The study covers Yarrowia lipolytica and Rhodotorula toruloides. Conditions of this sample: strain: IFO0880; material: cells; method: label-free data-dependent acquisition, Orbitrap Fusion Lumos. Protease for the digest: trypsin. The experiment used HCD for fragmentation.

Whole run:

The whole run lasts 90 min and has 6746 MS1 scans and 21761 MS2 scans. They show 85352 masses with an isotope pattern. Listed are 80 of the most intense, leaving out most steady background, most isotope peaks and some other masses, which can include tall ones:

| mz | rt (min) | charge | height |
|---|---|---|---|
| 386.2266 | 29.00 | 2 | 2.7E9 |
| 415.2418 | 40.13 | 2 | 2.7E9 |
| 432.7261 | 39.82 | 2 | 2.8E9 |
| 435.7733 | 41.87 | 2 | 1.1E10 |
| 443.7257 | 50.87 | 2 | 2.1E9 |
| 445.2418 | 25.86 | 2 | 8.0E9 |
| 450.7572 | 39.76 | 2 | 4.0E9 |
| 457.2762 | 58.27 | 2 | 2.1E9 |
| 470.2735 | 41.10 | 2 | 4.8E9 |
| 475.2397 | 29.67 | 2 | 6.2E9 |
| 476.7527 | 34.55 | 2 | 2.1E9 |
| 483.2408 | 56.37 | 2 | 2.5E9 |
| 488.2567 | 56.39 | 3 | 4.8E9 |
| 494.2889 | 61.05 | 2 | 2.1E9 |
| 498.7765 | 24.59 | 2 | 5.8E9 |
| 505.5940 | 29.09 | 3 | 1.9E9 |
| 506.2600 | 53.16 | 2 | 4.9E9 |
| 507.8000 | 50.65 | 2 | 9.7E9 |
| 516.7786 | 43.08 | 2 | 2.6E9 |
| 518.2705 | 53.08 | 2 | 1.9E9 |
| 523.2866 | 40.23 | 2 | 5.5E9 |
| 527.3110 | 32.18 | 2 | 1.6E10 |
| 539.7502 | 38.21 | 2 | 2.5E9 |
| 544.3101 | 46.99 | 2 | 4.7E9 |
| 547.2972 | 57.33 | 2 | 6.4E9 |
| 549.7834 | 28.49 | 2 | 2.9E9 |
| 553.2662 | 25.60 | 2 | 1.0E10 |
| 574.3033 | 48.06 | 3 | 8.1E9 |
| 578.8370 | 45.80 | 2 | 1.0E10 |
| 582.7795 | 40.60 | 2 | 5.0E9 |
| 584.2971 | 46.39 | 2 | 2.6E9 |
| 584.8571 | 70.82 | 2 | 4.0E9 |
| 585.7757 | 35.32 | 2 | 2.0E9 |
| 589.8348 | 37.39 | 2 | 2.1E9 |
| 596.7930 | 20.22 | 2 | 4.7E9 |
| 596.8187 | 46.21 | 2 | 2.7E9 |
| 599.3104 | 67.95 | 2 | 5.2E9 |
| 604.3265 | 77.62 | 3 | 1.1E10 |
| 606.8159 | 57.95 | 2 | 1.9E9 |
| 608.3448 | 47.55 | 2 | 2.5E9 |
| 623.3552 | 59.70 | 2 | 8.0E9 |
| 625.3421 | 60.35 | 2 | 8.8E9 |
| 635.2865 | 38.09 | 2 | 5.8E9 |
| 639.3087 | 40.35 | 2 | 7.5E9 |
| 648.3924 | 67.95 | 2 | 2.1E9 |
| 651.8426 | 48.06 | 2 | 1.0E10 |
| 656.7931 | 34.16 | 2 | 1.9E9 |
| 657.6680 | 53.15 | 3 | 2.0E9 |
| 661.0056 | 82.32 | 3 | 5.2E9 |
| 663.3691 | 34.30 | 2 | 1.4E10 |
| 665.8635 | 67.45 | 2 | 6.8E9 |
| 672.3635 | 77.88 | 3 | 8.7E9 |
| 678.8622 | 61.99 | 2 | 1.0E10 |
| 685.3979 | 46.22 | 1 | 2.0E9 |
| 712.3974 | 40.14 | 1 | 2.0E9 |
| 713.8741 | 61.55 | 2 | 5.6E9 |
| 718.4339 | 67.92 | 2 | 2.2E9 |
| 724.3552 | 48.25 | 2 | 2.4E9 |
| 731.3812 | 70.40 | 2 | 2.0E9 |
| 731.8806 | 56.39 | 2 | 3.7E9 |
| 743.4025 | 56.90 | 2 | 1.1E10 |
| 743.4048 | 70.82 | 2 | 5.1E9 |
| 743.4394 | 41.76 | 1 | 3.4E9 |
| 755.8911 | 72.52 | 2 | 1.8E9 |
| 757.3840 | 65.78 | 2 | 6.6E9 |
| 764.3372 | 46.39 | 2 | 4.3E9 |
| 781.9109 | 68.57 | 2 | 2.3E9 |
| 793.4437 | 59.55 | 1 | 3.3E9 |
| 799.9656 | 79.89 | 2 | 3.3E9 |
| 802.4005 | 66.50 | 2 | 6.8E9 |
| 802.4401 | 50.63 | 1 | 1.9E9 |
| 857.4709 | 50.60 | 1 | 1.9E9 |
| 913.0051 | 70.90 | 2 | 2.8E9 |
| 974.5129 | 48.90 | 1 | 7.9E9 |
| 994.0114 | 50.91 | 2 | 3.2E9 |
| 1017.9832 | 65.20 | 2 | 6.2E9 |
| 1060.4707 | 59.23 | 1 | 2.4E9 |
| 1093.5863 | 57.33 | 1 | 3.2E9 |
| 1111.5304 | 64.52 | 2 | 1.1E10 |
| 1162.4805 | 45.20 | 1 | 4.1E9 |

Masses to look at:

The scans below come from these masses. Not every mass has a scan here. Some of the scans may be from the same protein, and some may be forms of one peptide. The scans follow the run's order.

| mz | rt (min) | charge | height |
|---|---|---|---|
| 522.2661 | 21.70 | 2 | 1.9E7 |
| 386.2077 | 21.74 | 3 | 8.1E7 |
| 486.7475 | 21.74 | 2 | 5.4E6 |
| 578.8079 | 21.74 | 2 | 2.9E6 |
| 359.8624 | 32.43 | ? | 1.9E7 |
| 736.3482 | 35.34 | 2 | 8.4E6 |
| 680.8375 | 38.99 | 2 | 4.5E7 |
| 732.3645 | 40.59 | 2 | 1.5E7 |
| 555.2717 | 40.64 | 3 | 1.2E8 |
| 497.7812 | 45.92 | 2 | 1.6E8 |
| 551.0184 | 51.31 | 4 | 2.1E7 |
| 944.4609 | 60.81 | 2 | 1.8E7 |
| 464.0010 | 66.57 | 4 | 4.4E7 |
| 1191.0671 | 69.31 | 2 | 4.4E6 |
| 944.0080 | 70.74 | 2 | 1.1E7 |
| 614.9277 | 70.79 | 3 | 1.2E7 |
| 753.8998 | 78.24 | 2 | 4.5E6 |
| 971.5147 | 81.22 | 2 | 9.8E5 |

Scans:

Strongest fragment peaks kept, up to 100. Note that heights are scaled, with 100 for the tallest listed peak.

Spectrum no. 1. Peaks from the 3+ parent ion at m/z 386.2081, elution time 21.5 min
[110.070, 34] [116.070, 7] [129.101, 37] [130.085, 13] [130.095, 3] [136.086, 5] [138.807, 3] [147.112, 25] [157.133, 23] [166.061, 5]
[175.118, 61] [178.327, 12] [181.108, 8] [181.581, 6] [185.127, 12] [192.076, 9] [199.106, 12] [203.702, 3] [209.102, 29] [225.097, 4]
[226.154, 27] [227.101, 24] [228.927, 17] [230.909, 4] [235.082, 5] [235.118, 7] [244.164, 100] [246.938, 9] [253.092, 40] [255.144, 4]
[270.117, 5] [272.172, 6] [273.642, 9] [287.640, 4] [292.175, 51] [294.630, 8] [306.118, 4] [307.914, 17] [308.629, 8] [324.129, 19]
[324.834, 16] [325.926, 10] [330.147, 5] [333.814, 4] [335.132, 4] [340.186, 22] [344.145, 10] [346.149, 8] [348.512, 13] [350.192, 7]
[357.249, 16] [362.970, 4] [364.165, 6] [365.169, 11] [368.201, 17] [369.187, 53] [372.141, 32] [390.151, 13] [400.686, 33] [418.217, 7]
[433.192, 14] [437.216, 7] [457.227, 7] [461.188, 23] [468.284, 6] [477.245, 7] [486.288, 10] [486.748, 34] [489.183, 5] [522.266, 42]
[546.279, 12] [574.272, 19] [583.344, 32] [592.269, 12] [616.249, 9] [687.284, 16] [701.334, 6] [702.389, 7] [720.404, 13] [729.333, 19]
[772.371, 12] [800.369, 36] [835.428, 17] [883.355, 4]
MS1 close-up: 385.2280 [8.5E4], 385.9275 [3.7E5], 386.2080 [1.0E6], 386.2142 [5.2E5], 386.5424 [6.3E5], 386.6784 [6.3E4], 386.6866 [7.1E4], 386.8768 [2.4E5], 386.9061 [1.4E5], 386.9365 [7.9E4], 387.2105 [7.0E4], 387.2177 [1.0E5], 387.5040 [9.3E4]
Fragment matches:
y1: 147.11
y2: 244.16
y3: 357.25
y4: 486.29
y5: 583.34
y5^2: 292.18
y6: 720.40
y7: 835.43
y7^2: 418.22
y8^2: 486.75
y8^3: 324.83
y9^2: 522.27
y9^3: 348.51
b2: 185.13
b4: 437.22
b5: 574.27
b5^2: 287.64
b7: 800.37
b7^2: 400.69
b8^2: 457.23
y1-H2O: 129.10
y1-NH3: 130.09
y2-H2O: 226.15
y4-H2O: 468.28
y6-H2O: 702.39
a2: 157.13
a5: 546.28
a7: 772.37
int. AH-CO: 181.11
int. PE-CO: 199.11
int. AH: 209.10
int. HD-CO: 225.10
int. PE: 227.10
int. HP: 235.12
int. HD: 253.09
int. AHD: 324.13
int. PEL: 340.19
int. HDH: 390.15
int. AHDH: 461.19
int. HPEL: 477.25
immonium H: 110.07
Putative peptide: IAHDHPELPK [0.99]

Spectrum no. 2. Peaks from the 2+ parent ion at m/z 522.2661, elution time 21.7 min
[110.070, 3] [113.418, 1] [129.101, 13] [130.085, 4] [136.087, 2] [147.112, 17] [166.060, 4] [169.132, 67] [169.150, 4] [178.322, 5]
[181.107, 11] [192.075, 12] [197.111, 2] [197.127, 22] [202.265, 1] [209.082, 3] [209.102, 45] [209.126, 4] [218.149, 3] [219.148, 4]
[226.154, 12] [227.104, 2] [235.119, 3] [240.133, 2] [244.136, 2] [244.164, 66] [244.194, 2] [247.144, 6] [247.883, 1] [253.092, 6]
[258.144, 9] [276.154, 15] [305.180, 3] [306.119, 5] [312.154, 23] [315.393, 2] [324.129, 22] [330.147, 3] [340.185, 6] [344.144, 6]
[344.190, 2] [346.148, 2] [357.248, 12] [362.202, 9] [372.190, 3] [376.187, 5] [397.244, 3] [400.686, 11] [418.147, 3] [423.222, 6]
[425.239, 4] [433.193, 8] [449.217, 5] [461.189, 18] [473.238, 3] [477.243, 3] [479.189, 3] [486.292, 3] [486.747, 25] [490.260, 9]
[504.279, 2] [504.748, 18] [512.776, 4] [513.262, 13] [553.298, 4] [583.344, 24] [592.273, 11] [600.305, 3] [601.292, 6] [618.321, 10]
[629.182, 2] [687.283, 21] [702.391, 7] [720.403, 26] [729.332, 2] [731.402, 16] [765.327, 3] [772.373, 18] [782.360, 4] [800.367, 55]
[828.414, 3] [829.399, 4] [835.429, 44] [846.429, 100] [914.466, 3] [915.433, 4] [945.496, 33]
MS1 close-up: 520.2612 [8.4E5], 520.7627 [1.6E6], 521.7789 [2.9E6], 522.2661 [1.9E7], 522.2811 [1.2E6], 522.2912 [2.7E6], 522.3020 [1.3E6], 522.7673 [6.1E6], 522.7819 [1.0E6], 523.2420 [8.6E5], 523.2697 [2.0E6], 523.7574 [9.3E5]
Against scan 1, this peptide measures about 113.08 Da lighter. Shared peaks include that scan's y1, y2, y3, y4, y5, y6, y7 and y8^2. Shifted by that mass, divided by the ion's charge: that scan's b4 to 324.13 (b3 here), b5 to 461.19 (b4 here), b7 to 687.28 (b6 here), b7^2 to 344.14 (b6^2 here), b8^2 to 400.69 (b7^2 here).
Fragment matches:
y1: 147.11
y2: 244.16
y3: 357.25
y4: 486.29
y5: 583.34
y6: 720.40
y7: 835.43
y8^2: 486.75
b2: 209.10
b3: 324.13
b4: 461.19
b6: 687.28
b6^2: 344.14
b7: 800.37
b7^2: 400.69
b8^2: 449.22
y1-H2O: 129.10
y1-NH3: 130.09
y2-H2O: 226.15
y6-H2O: 702.39
b3-H2O: 306.12
b7-H2O: 782.36
a2: 181.11
a4: 433.19
a7: 772.37
parent-H2O^2: 513.26
int. PE: 227.10
int. HP: 235.12
int. HD: 253.09
int. PEL: 340.19
int. HPEL: 477.24
int. DHPE: 479.19
immonium H: 110.07
Putative peptide: AHDHPELPK [0.99]

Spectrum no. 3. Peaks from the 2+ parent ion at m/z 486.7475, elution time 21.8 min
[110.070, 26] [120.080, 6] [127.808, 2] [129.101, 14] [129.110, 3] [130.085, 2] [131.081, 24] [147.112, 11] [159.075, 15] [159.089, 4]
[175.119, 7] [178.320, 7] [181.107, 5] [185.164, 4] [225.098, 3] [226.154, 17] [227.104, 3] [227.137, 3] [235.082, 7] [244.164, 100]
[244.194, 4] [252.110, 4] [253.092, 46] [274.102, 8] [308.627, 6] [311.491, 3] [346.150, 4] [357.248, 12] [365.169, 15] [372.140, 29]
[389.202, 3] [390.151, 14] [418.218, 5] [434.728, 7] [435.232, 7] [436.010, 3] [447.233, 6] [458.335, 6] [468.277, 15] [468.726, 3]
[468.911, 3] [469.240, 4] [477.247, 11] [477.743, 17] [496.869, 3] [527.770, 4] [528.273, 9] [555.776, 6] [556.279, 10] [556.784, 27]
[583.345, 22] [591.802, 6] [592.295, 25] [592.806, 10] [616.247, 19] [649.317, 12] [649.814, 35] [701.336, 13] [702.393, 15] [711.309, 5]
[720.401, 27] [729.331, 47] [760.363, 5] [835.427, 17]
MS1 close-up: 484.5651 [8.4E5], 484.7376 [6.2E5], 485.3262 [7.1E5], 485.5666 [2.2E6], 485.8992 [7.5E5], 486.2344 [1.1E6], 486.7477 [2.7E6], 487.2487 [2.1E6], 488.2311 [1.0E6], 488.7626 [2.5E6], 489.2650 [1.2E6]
Against scan 2, the neutral mass is about 71.04 Da lighter. Recurring here: that scan's y1, y2, y3, y5, y6 and y7. Moved by the same mass, divided by the ion's charge: that scan's b3 to 253.09 (b2 here), b4 to 390.15 (b3 here), b6 to 616.25 (b5 here), b6^2 to 308.63 (b5^2 here), b7 to 729.33 (b6 here).
Fragment matches:
y1: 147.11
y2: 244.16
y3: 357.25
y5: 583.35
y6: 720.40
y7: 835.43
y7^2: 418.22
b2: 253.09
b3: 390.15
b5: 616.25
b5^2: 308.63
b6: 729.33
b6^2: 365.17
y1-H2O: 129.10
y1-NH3: 130.09
y2-H2O: 226.15
y2-NH3: 227.14
y4-H2O: 468.28
y6-H2O: 702.39
b2-H2O: 235.08
b3-H2O: 372.14
a2: 225.10
a6: 701.34
parent-H2O^2: 477.74
int. PE: 227.10
int. HPEL: 477.25
immonium H: 110.07
Putative peptide: HDHPELPK [0.99]

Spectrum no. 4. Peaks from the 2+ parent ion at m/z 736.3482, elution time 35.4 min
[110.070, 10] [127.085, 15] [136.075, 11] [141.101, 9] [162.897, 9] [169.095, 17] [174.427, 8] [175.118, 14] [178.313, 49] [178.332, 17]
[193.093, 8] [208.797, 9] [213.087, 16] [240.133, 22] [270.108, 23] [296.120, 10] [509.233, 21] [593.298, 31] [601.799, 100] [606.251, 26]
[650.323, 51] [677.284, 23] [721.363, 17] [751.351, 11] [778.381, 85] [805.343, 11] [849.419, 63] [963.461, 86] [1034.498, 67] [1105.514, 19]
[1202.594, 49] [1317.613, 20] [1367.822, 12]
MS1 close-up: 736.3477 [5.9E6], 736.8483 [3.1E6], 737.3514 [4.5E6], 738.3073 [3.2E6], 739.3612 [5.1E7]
Fragment matches:
y1: 175.12
y5: 593.30
y6: 650.32
y7: 721.36
y8: 778.38
y9: 849.42
y10: 963.46
y11: 1034.50
y13: 1202.59
y13^2: 601.80
y14: 1317.61
b3: 270.11
b6: 509.23
b7-NH3: 606.25
b8-NH3: 677.28
b10-NH3: 805.34
a2: 127.09
int. PA-CO: 141.10
int. PA: 169.10
int. PD: 213.09
int. PAA: 240.13
Putative peptide: GPDPAANAGAGPSFSR [0.99]

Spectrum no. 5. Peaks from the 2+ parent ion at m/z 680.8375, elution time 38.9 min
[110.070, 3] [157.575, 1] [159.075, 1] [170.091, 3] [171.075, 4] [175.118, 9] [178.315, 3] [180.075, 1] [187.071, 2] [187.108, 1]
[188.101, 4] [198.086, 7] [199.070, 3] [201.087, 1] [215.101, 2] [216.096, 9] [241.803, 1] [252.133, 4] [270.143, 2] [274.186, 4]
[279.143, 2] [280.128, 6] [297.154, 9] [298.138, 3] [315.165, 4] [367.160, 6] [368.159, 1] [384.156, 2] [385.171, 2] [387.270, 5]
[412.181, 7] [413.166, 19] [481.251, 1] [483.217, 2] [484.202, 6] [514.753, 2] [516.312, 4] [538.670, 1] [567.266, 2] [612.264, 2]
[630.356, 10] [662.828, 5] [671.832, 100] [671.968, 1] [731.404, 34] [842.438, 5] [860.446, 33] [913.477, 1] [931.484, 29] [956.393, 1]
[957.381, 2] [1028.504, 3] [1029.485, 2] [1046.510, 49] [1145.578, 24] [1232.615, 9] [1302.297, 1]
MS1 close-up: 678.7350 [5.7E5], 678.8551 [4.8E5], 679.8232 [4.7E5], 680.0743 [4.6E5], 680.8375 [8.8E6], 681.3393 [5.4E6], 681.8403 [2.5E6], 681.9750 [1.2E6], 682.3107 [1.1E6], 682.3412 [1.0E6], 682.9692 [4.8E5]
Fragment matches:
y1: 175.12
y2: 274.19
y3: 387.27
y4: 516.31
y5: 630.36
y6: 731.40
y7: 860.45
y8: 931.48
y9: 1046.51
y10: 1145.58
y11: 1232.62
b2: 216.10
b3: 315.17
y7-H2O: 842.44
y8-H2O: 913.48
y9-H2O: 1028.50
y9-NH3: 1029.49
y9-H2O^2: 514.75
b2-H2O: 198.09
b2-NH3: 199.07
b3-H2O: 297.15
b3-NH3: 298.14
b4-H2O: 412.18
b4-NH3: 413.17
b5-H2O: 483.22
b5-NH3: 484.20
b6-H2O: 612.26
b9-H2O: 956.39
b9-NH3: 957.38
a2: 188.10
parent-H2O^2: 671.83
int. DA-CO: 159.08
int. DA: 187.07
int. SV: 187.11
int. AE: 201.09
int. VD: 215.10
Putative peptide: QSVDAETNELVR [0.99]

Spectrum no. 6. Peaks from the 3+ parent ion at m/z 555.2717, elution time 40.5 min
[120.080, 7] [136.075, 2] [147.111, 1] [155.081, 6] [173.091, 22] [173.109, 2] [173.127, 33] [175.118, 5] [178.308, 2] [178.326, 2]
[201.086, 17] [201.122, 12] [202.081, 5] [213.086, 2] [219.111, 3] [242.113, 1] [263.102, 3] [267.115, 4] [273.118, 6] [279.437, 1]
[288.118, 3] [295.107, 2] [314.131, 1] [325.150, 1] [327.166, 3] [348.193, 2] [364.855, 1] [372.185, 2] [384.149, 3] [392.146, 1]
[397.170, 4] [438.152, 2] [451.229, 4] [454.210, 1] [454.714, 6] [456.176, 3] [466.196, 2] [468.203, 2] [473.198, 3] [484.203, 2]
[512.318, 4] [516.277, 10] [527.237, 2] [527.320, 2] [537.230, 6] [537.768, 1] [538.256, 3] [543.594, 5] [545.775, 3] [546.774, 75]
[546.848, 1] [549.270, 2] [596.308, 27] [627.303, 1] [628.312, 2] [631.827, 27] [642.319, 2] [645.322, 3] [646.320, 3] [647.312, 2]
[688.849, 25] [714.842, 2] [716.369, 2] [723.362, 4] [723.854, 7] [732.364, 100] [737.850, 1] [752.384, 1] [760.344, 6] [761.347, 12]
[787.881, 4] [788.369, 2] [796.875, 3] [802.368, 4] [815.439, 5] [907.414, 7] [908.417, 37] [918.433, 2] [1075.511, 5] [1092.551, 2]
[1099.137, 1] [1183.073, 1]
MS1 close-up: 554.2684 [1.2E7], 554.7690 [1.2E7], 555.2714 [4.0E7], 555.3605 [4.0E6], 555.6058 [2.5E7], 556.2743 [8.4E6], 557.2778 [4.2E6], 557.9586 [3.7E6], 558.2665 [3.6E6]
Fragment matches:
y1: 175.12
y3: 451.23
y9^2: 546.77
y10^2: 596.31
y11^2: 631.83
y12^2: 688.85
y13^2: 732.36
b2: 201.09
b3: 288.12
b5: 473.20
y9-NH3: 1075.51
y9-H2O^2: 537.77
y9-NH3^2: 538.26
y13-H2O^2: 723.36
y13-NH3^2: 723.85
y14-H2O^2: 787.88
y14-NH3^2: 788.37
b4-H2O: 384.15
b5-NH3: 456.18
a2: 173.09
parent-H2O^3: 549.27
int. SN: 202.08
int. DF: 263.10
int. SNA: 273.12
int. SNAV: 372.19
int. DFE: 392.15
int. PSSVRD: 642.32
immonium F: 120.08
Putative peptide: AESNAVPSSVRDFER [0.99]

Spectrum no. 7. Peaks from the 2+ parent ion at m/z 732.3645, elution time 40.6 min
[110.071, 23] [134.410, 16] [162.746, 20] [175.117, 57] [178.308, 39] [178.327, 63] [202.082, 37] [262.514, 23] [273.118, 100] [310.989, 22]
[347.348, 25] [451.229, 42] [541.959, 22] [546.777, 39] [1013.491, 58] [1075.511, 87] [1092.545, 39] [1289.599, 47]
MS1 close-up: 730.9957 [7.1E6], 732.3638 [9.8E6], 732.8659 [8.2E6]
Against scan 6, this peptide measures about 200.08 Da lighter. Recurring here: that scan's y1, y3 and y9^2. Shifted by that mass: that scan's b5 to 273.12 (b3 here).
Fragment matches:
y1: 175.12
y3: 451.23
y9: 1092.55
y9^2: 546.78
b2: 202.08
b3: 273.12
b10: 1013.49
b12: 1289.60
y9-NH3: 1075.51
Putative peptide: SNAVPSSVRDFER [0.90]

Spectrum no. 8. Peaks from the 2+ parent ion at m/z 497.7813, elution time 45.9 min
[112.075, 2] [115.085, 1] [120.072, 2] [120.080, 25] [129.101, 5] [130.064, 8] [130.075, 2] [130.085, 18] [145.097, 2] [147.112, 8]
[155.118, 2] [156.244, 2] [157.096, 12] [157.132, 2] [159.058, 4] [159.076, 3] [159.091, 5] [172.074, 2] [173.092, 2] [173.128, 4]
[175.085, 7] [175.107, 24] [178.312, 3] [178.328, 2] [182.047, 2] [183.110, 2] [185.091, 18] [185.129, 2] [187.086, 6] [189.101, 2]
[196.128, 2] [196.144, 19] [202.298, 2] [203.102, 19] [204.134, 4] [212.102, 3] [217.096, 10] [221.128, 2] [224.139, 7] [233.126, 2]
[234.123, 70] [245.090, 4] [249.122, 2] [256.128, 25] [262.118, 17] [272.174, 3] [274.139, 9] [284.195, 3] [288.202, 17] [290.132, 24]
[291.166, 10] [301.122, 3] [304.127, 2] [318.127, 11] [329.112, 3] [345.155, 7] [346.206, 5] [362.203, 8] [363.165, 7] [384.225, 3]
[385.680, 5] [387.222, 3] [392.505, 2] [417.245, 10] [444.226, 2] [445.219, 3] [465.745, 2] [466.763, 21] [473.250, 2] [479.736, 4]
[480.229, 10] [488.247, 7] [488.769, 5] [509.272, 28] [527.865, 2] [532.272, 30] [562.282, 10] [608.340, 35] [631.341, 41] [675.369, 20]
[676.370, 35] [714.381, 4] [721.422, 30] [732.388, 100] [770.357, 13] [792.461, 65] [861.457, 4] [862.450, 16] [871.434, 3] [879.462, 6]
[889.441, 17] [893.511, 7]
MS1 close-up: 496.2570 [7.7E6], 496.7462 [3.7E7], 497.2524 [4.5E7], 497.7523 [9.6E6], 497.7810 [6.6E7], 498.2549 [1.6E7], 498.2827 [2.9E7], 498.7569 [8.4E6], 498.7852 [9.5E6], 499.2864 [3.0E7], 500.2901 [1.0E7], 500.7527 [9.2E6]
Fragment matches:
y1: 147.11
y2: 204.13
y3: 291.17
y4: 362.20
y5: 509.27
y6: 608.34
y7: 721.42
y8: 792.46
y9: 893.51
b2: 203.10
b3: 274.14
b4: 387.22
y1-H2O: 129.10
y1-NH3: 130.09
b2-H2O: 185.09
b3-H2O: 256.13
a2: 175.11
parent-H2O^2: 488.77
int. ALV: 284.20
int. FASG: 363.17
immonium F: 120.08
Putative peptide: TTALVFASGK [0.99]

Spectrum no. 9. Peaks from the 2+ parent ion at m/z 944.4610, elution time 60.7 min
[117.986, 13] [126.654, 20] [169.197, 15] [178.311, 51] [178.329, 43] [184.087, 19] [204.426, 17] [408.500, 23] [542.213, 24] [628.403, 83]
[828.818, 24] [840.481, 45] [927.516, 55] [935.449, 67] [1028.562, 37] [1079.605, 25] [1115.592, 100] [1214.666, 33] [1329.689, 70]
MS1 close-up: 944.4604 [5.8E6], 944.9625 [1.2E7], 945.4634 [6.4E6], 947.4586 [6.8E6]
Fragment matches:
y6: 628.40
y8: 840.48
y9: 927.52
y10: 1028.56
y11: 1115.59
y12: 1214.67
y13: 1329.69
b5-NH3: 542.21
parent-H2O^2: 935.45
Putative peptide: QSDDIDVSTSPDPITGLK [0.90]

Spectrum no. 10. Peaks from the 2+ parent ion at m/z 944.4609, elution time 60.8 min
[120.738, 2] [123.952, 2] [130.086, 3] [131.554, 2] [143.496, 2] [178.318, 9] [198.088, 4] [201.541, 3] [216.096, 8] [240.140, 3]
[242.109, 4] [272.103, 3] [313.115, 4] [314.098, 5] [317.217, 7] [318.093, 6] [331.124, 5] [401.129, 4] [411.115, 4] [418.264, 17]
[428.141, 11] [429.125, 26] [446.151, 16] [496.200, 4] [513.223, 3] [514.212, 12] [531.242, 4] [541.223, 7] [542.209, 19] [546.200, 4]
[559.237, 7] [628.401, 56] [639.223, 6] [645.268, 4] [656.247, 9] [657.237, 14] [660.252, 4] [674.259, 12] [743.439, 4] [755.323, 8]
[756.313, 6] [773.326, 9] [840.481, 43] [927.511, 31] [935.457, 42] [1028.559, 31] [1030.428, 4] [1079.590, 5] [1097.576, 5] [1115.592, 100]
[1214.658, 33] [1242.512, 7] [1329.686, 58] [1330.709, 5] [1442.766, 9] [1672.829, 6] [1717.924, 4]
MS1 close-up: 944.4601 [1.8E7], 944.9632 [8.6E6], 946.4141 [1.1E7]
Same precursor as scan 9 and at about the same time. The peaks in common include that scan's y6, y8, y9, y10, y11, y12 and y13.
Fragment matches:
y3: 317.22
y4: 418.26
y6: 628.40
y8: 840.48
y9: 927.51
y10: 1028.56
y11: 1115.59
y12: 1214.66
y13: 1329.69
y14: 1442.77
y16: 1672.83
b2: 216.10
b3: 331.12
b4: 446.15
b5: 559.24
b6: 674.26
b7: 773.33
y1-NH3: 130.09
y11-H2O: 1097.58
b2-H2O: 198.09
b3-H2O: 313.12
b3-NH3: 314.10
b4-H2O: 428.14
b4-NH3: 429.13
b5-H2O: 541.22
b5-NH3: 542.21
b6-H2O: 656.25
b6-NH3: 657.24
b7-H2O: 755.32
b10-H2O: 1030.43
b12-H2O: 1242.51
a5: 531.24
parent-H2O^2: 935.46
int. SDD: 318.09
Putative peptide: QSDDIDVSTSPDPITGLK [0.99]

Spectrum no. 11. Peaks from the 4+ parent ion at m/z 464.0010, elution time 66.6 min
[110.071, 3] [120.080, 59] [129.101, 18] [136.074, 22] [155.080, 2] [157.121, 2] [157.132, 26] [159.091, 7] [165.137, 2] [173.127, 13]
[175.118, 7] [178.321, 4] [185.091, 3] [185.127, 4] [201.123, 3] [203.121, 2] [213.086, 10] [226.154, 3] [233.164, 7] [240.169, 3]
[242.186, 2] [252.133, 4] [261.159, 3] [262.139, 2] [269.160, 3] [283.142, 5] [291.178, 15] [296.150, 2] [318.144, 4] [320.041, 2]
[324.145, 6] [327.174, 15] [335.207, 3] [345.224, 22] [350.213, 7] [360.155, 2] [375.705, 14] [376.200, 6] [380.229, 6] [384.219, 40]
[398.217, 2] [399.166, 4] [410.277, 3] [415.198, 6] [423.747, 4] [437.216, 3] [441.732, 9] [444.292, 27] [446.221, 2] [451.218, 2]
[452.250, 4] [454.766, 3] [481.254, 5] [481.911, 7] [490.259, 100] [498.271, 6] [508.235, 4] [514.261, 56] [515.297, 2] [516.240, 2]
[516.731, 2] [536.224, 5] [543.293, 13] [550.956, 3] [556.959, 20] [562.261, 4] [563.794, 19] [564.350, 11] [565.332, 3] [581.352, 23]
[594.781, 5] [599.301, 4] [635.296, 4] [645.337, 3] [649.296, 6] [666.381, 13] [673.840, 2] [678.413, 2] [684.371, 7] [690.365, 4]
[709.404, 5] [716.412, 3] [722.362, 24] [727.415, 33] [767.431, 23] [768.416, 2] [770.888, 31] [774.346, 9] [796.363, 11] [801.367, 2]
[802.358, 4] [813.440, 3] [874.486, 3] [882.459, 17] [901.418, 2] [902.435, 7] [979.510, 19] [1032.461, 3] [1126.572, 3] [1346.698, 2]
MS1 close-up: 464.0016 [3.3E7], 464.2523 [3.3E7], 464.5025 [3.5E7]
Fragment matches:
y1: 175.12
y3: 345.22
y4: 444.29
y5: 581.35
y5^2: 291.18
y6: 767.43
y6^2: 384.22
y7: 882.46
y7^2: 441.73
y8: 979.51
y8^2: 490.26
y8^3: 327.17
y9: 1126.57
y9^2: 563.79
y9^3: 376.20
y11^2: 673.84
y12^2: 722.36
y12^3: 481.91
y13^2: 770.89
y13^3: 514.26
y14^3: 556.96
b2: 185.13
b4: 410.28
b6: 564.35
b7: 727.42
b8: 874.49
y6-NH3^2: 375.71
y8-H2O^2: 481.25
b7-H2O: 709.40
a2: 157.13
int. PG: 155.08
int. PD-CO: 185.09
int. PD: 213.09
int. KP: 226.15
int. LK: 242.19
int. PPG: 252.13
int. WH-CO: 296.15
int. PGY: 318.14
int. WH: 324.15
int. FPD: 360.16
int. KPPG: 380.23
int. PDW: 399.17
int. PPGY: 415.20
int. PDWH: 536.22
int. PDWHV: 635.30
immonium H: 110.07
immonium F: 120.08
immonium Y: 136.07
immonium W: 159.09
Putative peptide: ALKPPGYFPDWHVGIR [0.99]

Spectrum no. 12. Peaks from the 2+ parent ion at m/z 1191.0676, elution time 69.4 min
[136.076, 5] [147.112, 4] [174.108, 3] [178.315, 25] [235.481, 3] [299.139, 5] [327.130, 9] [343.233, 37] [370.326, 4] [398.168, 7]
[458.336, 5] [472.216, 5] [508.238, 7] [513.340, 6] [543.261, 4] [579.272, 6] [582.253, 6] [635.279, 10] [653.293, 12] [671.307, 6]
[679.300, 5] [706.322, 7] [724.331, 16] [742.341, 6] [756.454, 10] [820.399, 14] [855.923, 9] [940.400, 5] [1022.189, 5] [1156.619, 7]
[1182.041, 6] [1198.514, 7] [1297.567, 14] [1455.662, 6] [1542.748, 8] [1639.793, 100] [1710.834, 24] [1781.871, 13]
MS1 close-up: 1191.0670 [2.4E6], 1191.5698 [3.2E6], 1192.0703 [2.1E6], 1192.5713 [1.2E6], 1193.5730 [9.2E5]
Fragment matches:
y1: 147.11
y3: 343.23
y5: 513.34
y8: 756.45
y12: 1156.62
y15: 1542.75
y16: 1639.79
y16^2: 820.40
y17: 1710.83
y17^2: 855.92
y18: 1781.87
b2: 327.13
b3: 398.17
b6: 671.31
b7: 742.34
b5-H2O: 582.25
b6-H2O: 653.29
b7-H2O: 724.33
a2: 299.14
immonium Y: 136.08
Putative peptide: YYATTAAPSC[Nethylmaleimide]ADLGDGSVAVPVK [0.99]

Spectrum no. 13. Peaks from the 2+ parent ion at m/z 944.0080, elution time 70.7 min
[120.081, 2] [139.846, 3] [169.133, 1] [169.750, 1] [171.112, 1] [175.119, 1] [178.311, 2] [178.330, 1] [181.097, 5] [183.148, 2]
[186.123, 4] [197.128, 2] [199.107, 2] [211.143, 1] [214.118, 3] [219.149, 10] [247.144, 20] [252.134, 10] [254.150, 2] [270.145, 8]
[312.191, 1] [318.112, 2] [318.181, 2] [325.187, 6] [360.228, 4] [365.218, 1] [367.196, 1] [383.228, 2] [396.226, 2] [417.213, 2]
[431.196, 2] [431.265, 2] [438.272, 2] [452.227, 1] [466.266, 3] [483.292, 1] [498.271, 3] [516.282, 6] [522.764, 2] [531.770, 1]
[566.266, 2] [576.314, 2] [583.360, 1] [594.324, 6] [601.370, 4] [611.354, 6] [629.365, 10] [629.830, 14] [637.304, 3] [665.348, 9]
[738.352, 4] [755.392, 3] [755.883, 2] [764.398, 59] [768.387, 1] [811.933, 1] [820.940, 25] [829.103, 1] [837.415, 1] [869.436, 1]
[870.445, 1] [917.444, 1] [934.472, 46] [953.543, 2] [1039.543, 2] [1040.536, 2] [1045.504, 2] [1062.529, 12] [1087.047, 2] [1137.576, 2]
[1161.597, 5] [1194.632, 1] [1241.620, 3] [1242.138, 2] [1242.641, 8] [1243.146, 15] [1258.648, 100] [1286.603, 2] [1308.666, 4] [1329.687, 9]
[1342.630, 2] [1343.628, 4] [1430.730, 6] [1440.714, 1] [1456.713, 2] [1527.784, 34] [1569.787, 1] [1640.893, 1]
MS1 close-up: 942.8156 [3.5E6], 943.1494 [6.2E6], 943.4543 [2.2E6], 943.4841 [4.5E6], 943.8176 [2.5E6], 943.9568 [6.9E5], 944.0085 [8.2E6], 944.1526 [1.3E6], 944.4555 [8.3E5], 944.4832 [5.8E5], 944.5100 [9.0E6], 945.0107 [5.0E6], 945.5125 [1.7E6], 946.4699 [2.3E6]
Fragment matches:
y1: 175.12
y4: 452.23
y5: 566.27
y6: 637.30
y7: 738.35
y8: 837.42
y9: 934.47
y10: 1062.53
y10^2: 531.77
y11: 1161.60
y12: 1258.65
y12^2: 629.83
y13: 1329.69
y13^2: 665.35
y14: 1430.73
y15: 1527.78
y15^2: 764.40
y16^2: 820.94
b2: 247.14
b3: 360.23
b6: 629.37
b9: 953.54
y9-NH3: 917.44
y10-NH3: 1045.50
y10-H2O^2: 522.76
y12-NH3: 1241.62
y15-H2O^2: 755.39
y15-NH3^2: 755.88
y16-H2O^2: 811.93
b6-H2O: 611.35
a2: 219.15
a6: 601.37
int. PV-CO: 169.13
int. PT-CO: 171.11
int. PT-H2O: 181.10
int. LP-CO: 183.15
int. PV: 197.13
int. PT: 199.11
int. LP: 211.14
int. PTA-H2O: 252.13
int. PTA: 270.15
int. LPT: 312.19
int. PVQ: 325.19
int. PTAP: 367.20
int. LPTA: 383.23
int. APVQ: 396.23
int. PTAPV: 466.27
int. PTAPVQ: 594.32
immonium F: 120.08
Putative peptide: FVLPTAPVQPVTANGGYR [0.99]

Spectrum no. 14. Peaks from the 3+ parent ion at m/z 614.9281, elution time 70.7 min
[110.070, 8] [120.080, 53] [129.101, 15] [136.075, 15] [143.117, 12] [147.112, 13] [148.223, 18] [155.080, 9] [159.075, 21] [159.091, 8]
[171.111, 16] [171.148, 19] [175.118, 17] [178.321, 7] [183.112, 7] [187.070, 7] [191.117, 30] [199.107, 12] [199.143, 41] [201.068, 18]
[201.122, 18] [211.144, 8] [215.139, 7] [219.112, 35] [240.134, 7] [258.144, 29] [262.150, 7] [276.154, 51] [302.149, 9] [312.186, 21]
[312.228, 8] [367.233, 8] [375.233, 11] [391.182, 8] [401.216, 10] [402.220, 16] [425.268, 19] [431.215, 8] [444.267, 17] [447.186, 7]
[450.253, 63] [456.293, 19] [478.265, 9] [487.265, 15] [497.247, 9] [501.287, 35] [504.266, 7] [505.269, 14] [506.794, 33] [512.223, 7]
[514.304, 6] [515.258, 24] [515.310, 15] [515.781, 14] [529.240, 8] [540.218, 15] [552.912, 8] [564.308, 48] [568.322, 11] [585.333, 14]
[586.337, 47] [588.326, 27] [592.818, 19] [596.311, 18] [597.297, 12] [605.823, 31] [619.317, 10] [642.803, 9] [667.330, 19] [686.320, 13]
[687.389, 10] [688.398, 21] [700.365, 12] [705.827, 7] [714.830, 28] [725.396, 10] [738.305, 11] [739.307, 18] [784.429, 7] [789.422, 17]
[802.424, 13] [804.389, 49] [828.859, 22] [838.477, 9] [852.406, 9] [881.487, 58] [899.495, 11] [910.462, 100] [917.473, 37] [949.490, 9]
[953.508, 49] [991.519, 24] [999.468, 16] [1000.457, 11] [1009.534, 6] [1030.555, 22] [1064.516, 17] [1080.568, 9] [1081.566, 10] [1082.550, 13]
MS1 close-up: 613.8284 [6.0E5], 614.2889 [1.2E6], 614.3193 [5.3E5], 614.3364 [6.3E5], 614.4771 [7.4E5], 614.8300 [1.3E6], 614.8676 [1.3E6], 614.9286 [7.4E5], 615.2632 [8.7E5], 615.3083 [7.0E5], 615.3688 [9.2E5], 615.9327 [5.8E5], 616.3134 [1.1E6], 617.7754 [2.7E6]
Fragment matches:
y1: 175.12
y4: 588.33
y5: 687.39
y6: 802.42
y7: 949.49
y8: 1064.52
y10^2: 642.80
y11^2: 686.32
y12^2: 714.83
y13^2: 828.86
y13^3: 552.91
b2: 187.07
y12-H2O^2: 705.83
a2: 159.08
immonium H: 110.07
immonium F: 120.08
immonium Y: 136.08
Putative peptide: DAC[Nethylmaleimide]GSGYDFDVYIHR [0.99]

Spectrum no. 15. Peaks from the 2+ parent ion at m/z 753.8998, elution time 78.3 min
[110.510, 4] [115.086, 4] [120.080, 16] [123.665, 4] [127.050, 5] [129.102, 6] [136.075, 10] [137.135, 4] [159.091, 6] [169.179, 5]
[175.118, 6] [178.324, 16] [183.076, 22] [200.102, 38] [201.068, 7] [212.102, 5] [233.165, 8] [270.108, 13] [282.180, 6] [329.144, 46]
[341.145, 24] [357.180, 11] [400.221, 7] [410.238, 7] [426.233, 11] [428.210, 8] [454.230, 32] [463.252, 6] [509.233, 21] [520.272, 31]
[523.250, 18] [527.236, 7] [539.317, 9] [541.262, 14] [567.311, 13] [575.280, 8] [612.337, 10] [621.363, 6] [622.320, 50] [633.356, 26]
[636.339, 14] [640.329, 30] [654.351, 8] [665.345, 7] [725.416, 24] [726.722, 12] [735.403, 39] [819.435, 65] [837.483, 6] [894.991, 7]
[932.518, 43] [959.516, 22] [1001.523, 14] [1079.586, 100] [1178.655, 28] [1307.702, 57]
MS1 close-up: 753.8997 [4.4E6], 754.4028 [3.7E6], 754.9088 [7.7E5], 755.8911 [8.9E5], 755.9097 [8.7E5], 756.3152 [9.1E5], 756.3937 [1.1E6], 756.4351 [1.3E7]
Fragment matches:
y5: 463.25
y6: 520.27
y7: 633.36
y8: 819.44
y9: 932.52
y10: 1079.59
y11: 1178.66
y12: 1307.70
y12^2: 654.35
b2: 200.10
b3: 329.14
b4: 428.21
b5: 575.28
y1-H2O: 129.10
b2-NH3: 183.08
a4: 400.22
immonium F: 120.08
immonium W: 159.09
Putative peptide: AQEVFLWLGSGATK [0.99]

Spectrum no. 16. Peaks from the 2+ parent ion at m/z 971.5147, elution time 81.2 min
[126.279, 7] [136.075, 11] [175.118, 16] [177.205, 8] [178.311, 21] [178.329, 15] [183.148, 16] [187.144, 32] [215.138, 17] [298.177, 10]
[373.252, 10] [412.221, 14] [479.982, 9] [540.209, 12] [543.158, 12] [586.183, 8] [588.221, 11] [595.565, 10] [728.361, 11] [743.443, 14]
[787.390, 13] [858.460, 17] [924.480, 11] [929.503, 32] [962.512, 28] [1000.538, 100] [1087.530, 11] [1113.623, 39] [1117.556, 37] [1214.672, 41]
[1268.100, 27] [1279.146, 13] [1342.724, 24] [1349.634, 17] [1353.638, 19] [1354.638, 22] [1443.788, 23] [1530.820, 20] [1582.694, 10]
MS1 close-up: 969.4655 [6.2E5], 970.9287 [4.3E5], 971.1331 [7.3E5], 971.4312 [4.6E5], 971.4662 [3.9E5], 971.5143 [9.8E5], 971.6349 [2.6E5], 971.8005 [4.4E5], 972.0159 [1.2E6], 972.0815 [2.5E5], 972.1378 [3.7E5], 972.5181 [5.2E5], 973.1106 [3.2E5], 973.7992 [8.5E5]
Fragment matches:
y1: 175.12
y3: 373.25
y7: 743.44
y8: 858.46
y9: 929.50
y10: 1000.54
y11: 1113.62
y12: 1214.67
y13: 1342.72
y14: 1443.79
y15: 1530.82
b3: 298.18
b4: 412.22
b7: 728.36
b9-H2O: 924.48
a2: 183.15
parent-H2O^2: 962.51
int. TI-CO: 187.14
int. TI: 215.14
Putative peptide: PLSNSTQTIAADLAADVVR [0.99]

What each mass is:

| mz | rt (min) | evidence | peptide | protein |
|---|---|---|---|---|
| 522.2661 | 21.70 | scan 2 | AHDHPELPK | Glycylpeptide N-tetradecanoyltransferase (A0A2T0A6E8) |
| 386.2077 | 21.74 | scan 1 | IAHDHPELPK | Glycylpeptide N-tetradecanoyltransferase (A0A2T0A6E8) |
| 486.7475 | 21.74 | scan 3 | HDHPELPK | Glycylpeptide N-tetradecanoyltransferase (A0A2T0A6E8) |
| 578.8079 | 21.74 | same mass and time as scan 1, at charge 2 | IAHDHPELPK | Glycylpeptide N-tetradecanoyltransferase (A0A2T0A6E8) |
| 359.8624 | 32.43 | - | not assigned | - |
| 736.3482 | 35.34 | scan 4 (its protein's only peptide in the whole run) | GPDPAANAGAGPSFSR | RHTO0S05e06040g1_1 (A0A061AU10) (rests on one peptide) |
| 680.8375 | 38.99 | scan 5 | QSVDAETNELVR | RHTO0S10e05644g1_1 (A0A061BDV5) |
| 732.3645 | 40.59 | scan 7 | SNAVPSSVRDFER | 60Kd inner membrane protein-domain containing protein (A0A0K3CL17) |
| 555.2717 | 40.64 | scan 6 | AESNAVPSSVRDFER | 60Kd inner membrane protein-domain containing protein (A0A0K3CL17) |
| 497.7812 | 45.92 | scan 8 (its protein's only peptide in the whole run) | TTALVFASGK | Transcription initiation factor TFIID TATA-box-binding protein (A0A511KJP7) (rests on one peptide) |
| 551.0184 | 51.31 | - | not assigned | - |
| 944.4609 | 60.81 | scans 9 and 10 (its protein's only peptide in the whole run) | QSDDIDVSTSPDPITGLK | tRNA nucleotidyltransferase (A0A2T0AHJ2) (rests on one peptide) |
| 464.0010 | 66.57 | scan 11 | ALKPPGYFPDWHVGIR | Glycylpeptide N-tetradecanoyltransferase (A0A2T0A6E8) |
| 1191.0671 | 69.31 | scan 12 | YYATTAAPSC[Nethylmaleimide]ADLGDGSVAVPVK | Glycylpeptide N-tetradecanoyltransferase (A0A2T0A6E8) |
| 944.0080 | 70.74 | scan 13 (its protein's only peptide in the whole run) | FVLPTAPVQPVTANGGYR | Acyl-protein thioesterase 1 (A0A061ADA0) (rests on one peptide) |
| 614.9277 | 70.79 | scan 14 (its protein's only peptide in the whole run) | DAC[Nethylmaleimide]GSGYDFDVYIHR | nubm (rests on one peptide) |
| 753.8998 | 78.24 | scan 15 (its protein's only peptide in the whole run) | AQEVFLWLGSGATK | BY PROTMAP: gi|472587429|gb|EMS24928.1| ribonuclease H-like domain containing protein [Rhodosporidium toruloides NP11] gi|647401361|emb|CDR47541.1| RHTO0S14e05050g1_1 [Rhodosporidium toruloides] (A0A0K3CEQ5) (rests on one peptide) |
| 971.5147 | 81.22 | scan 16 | PLSNSTQTIAADLAADVVR | 60Kd inner membrane protein-domain containing protein (A0A0K3CL17) |

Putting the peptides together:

- Scans 1, 2, 3, 11 and 12: 5 peptides of Glycylpeptide N-tetradecanoyltransferase (AAT19DRAFT_15158, A0A2T0A6E8). These scans cover residues 148-157, 281-296 and 515-537 of its 641 residues.
- Scans 6, 7 and 16: 3 peptides of 60Kd inner membrane protein-domain containing protein (FGENESH: predicted gene_13.25, A0A0K3CL17). These scans cover residues 483-501 and 525-539 of its 558 residues.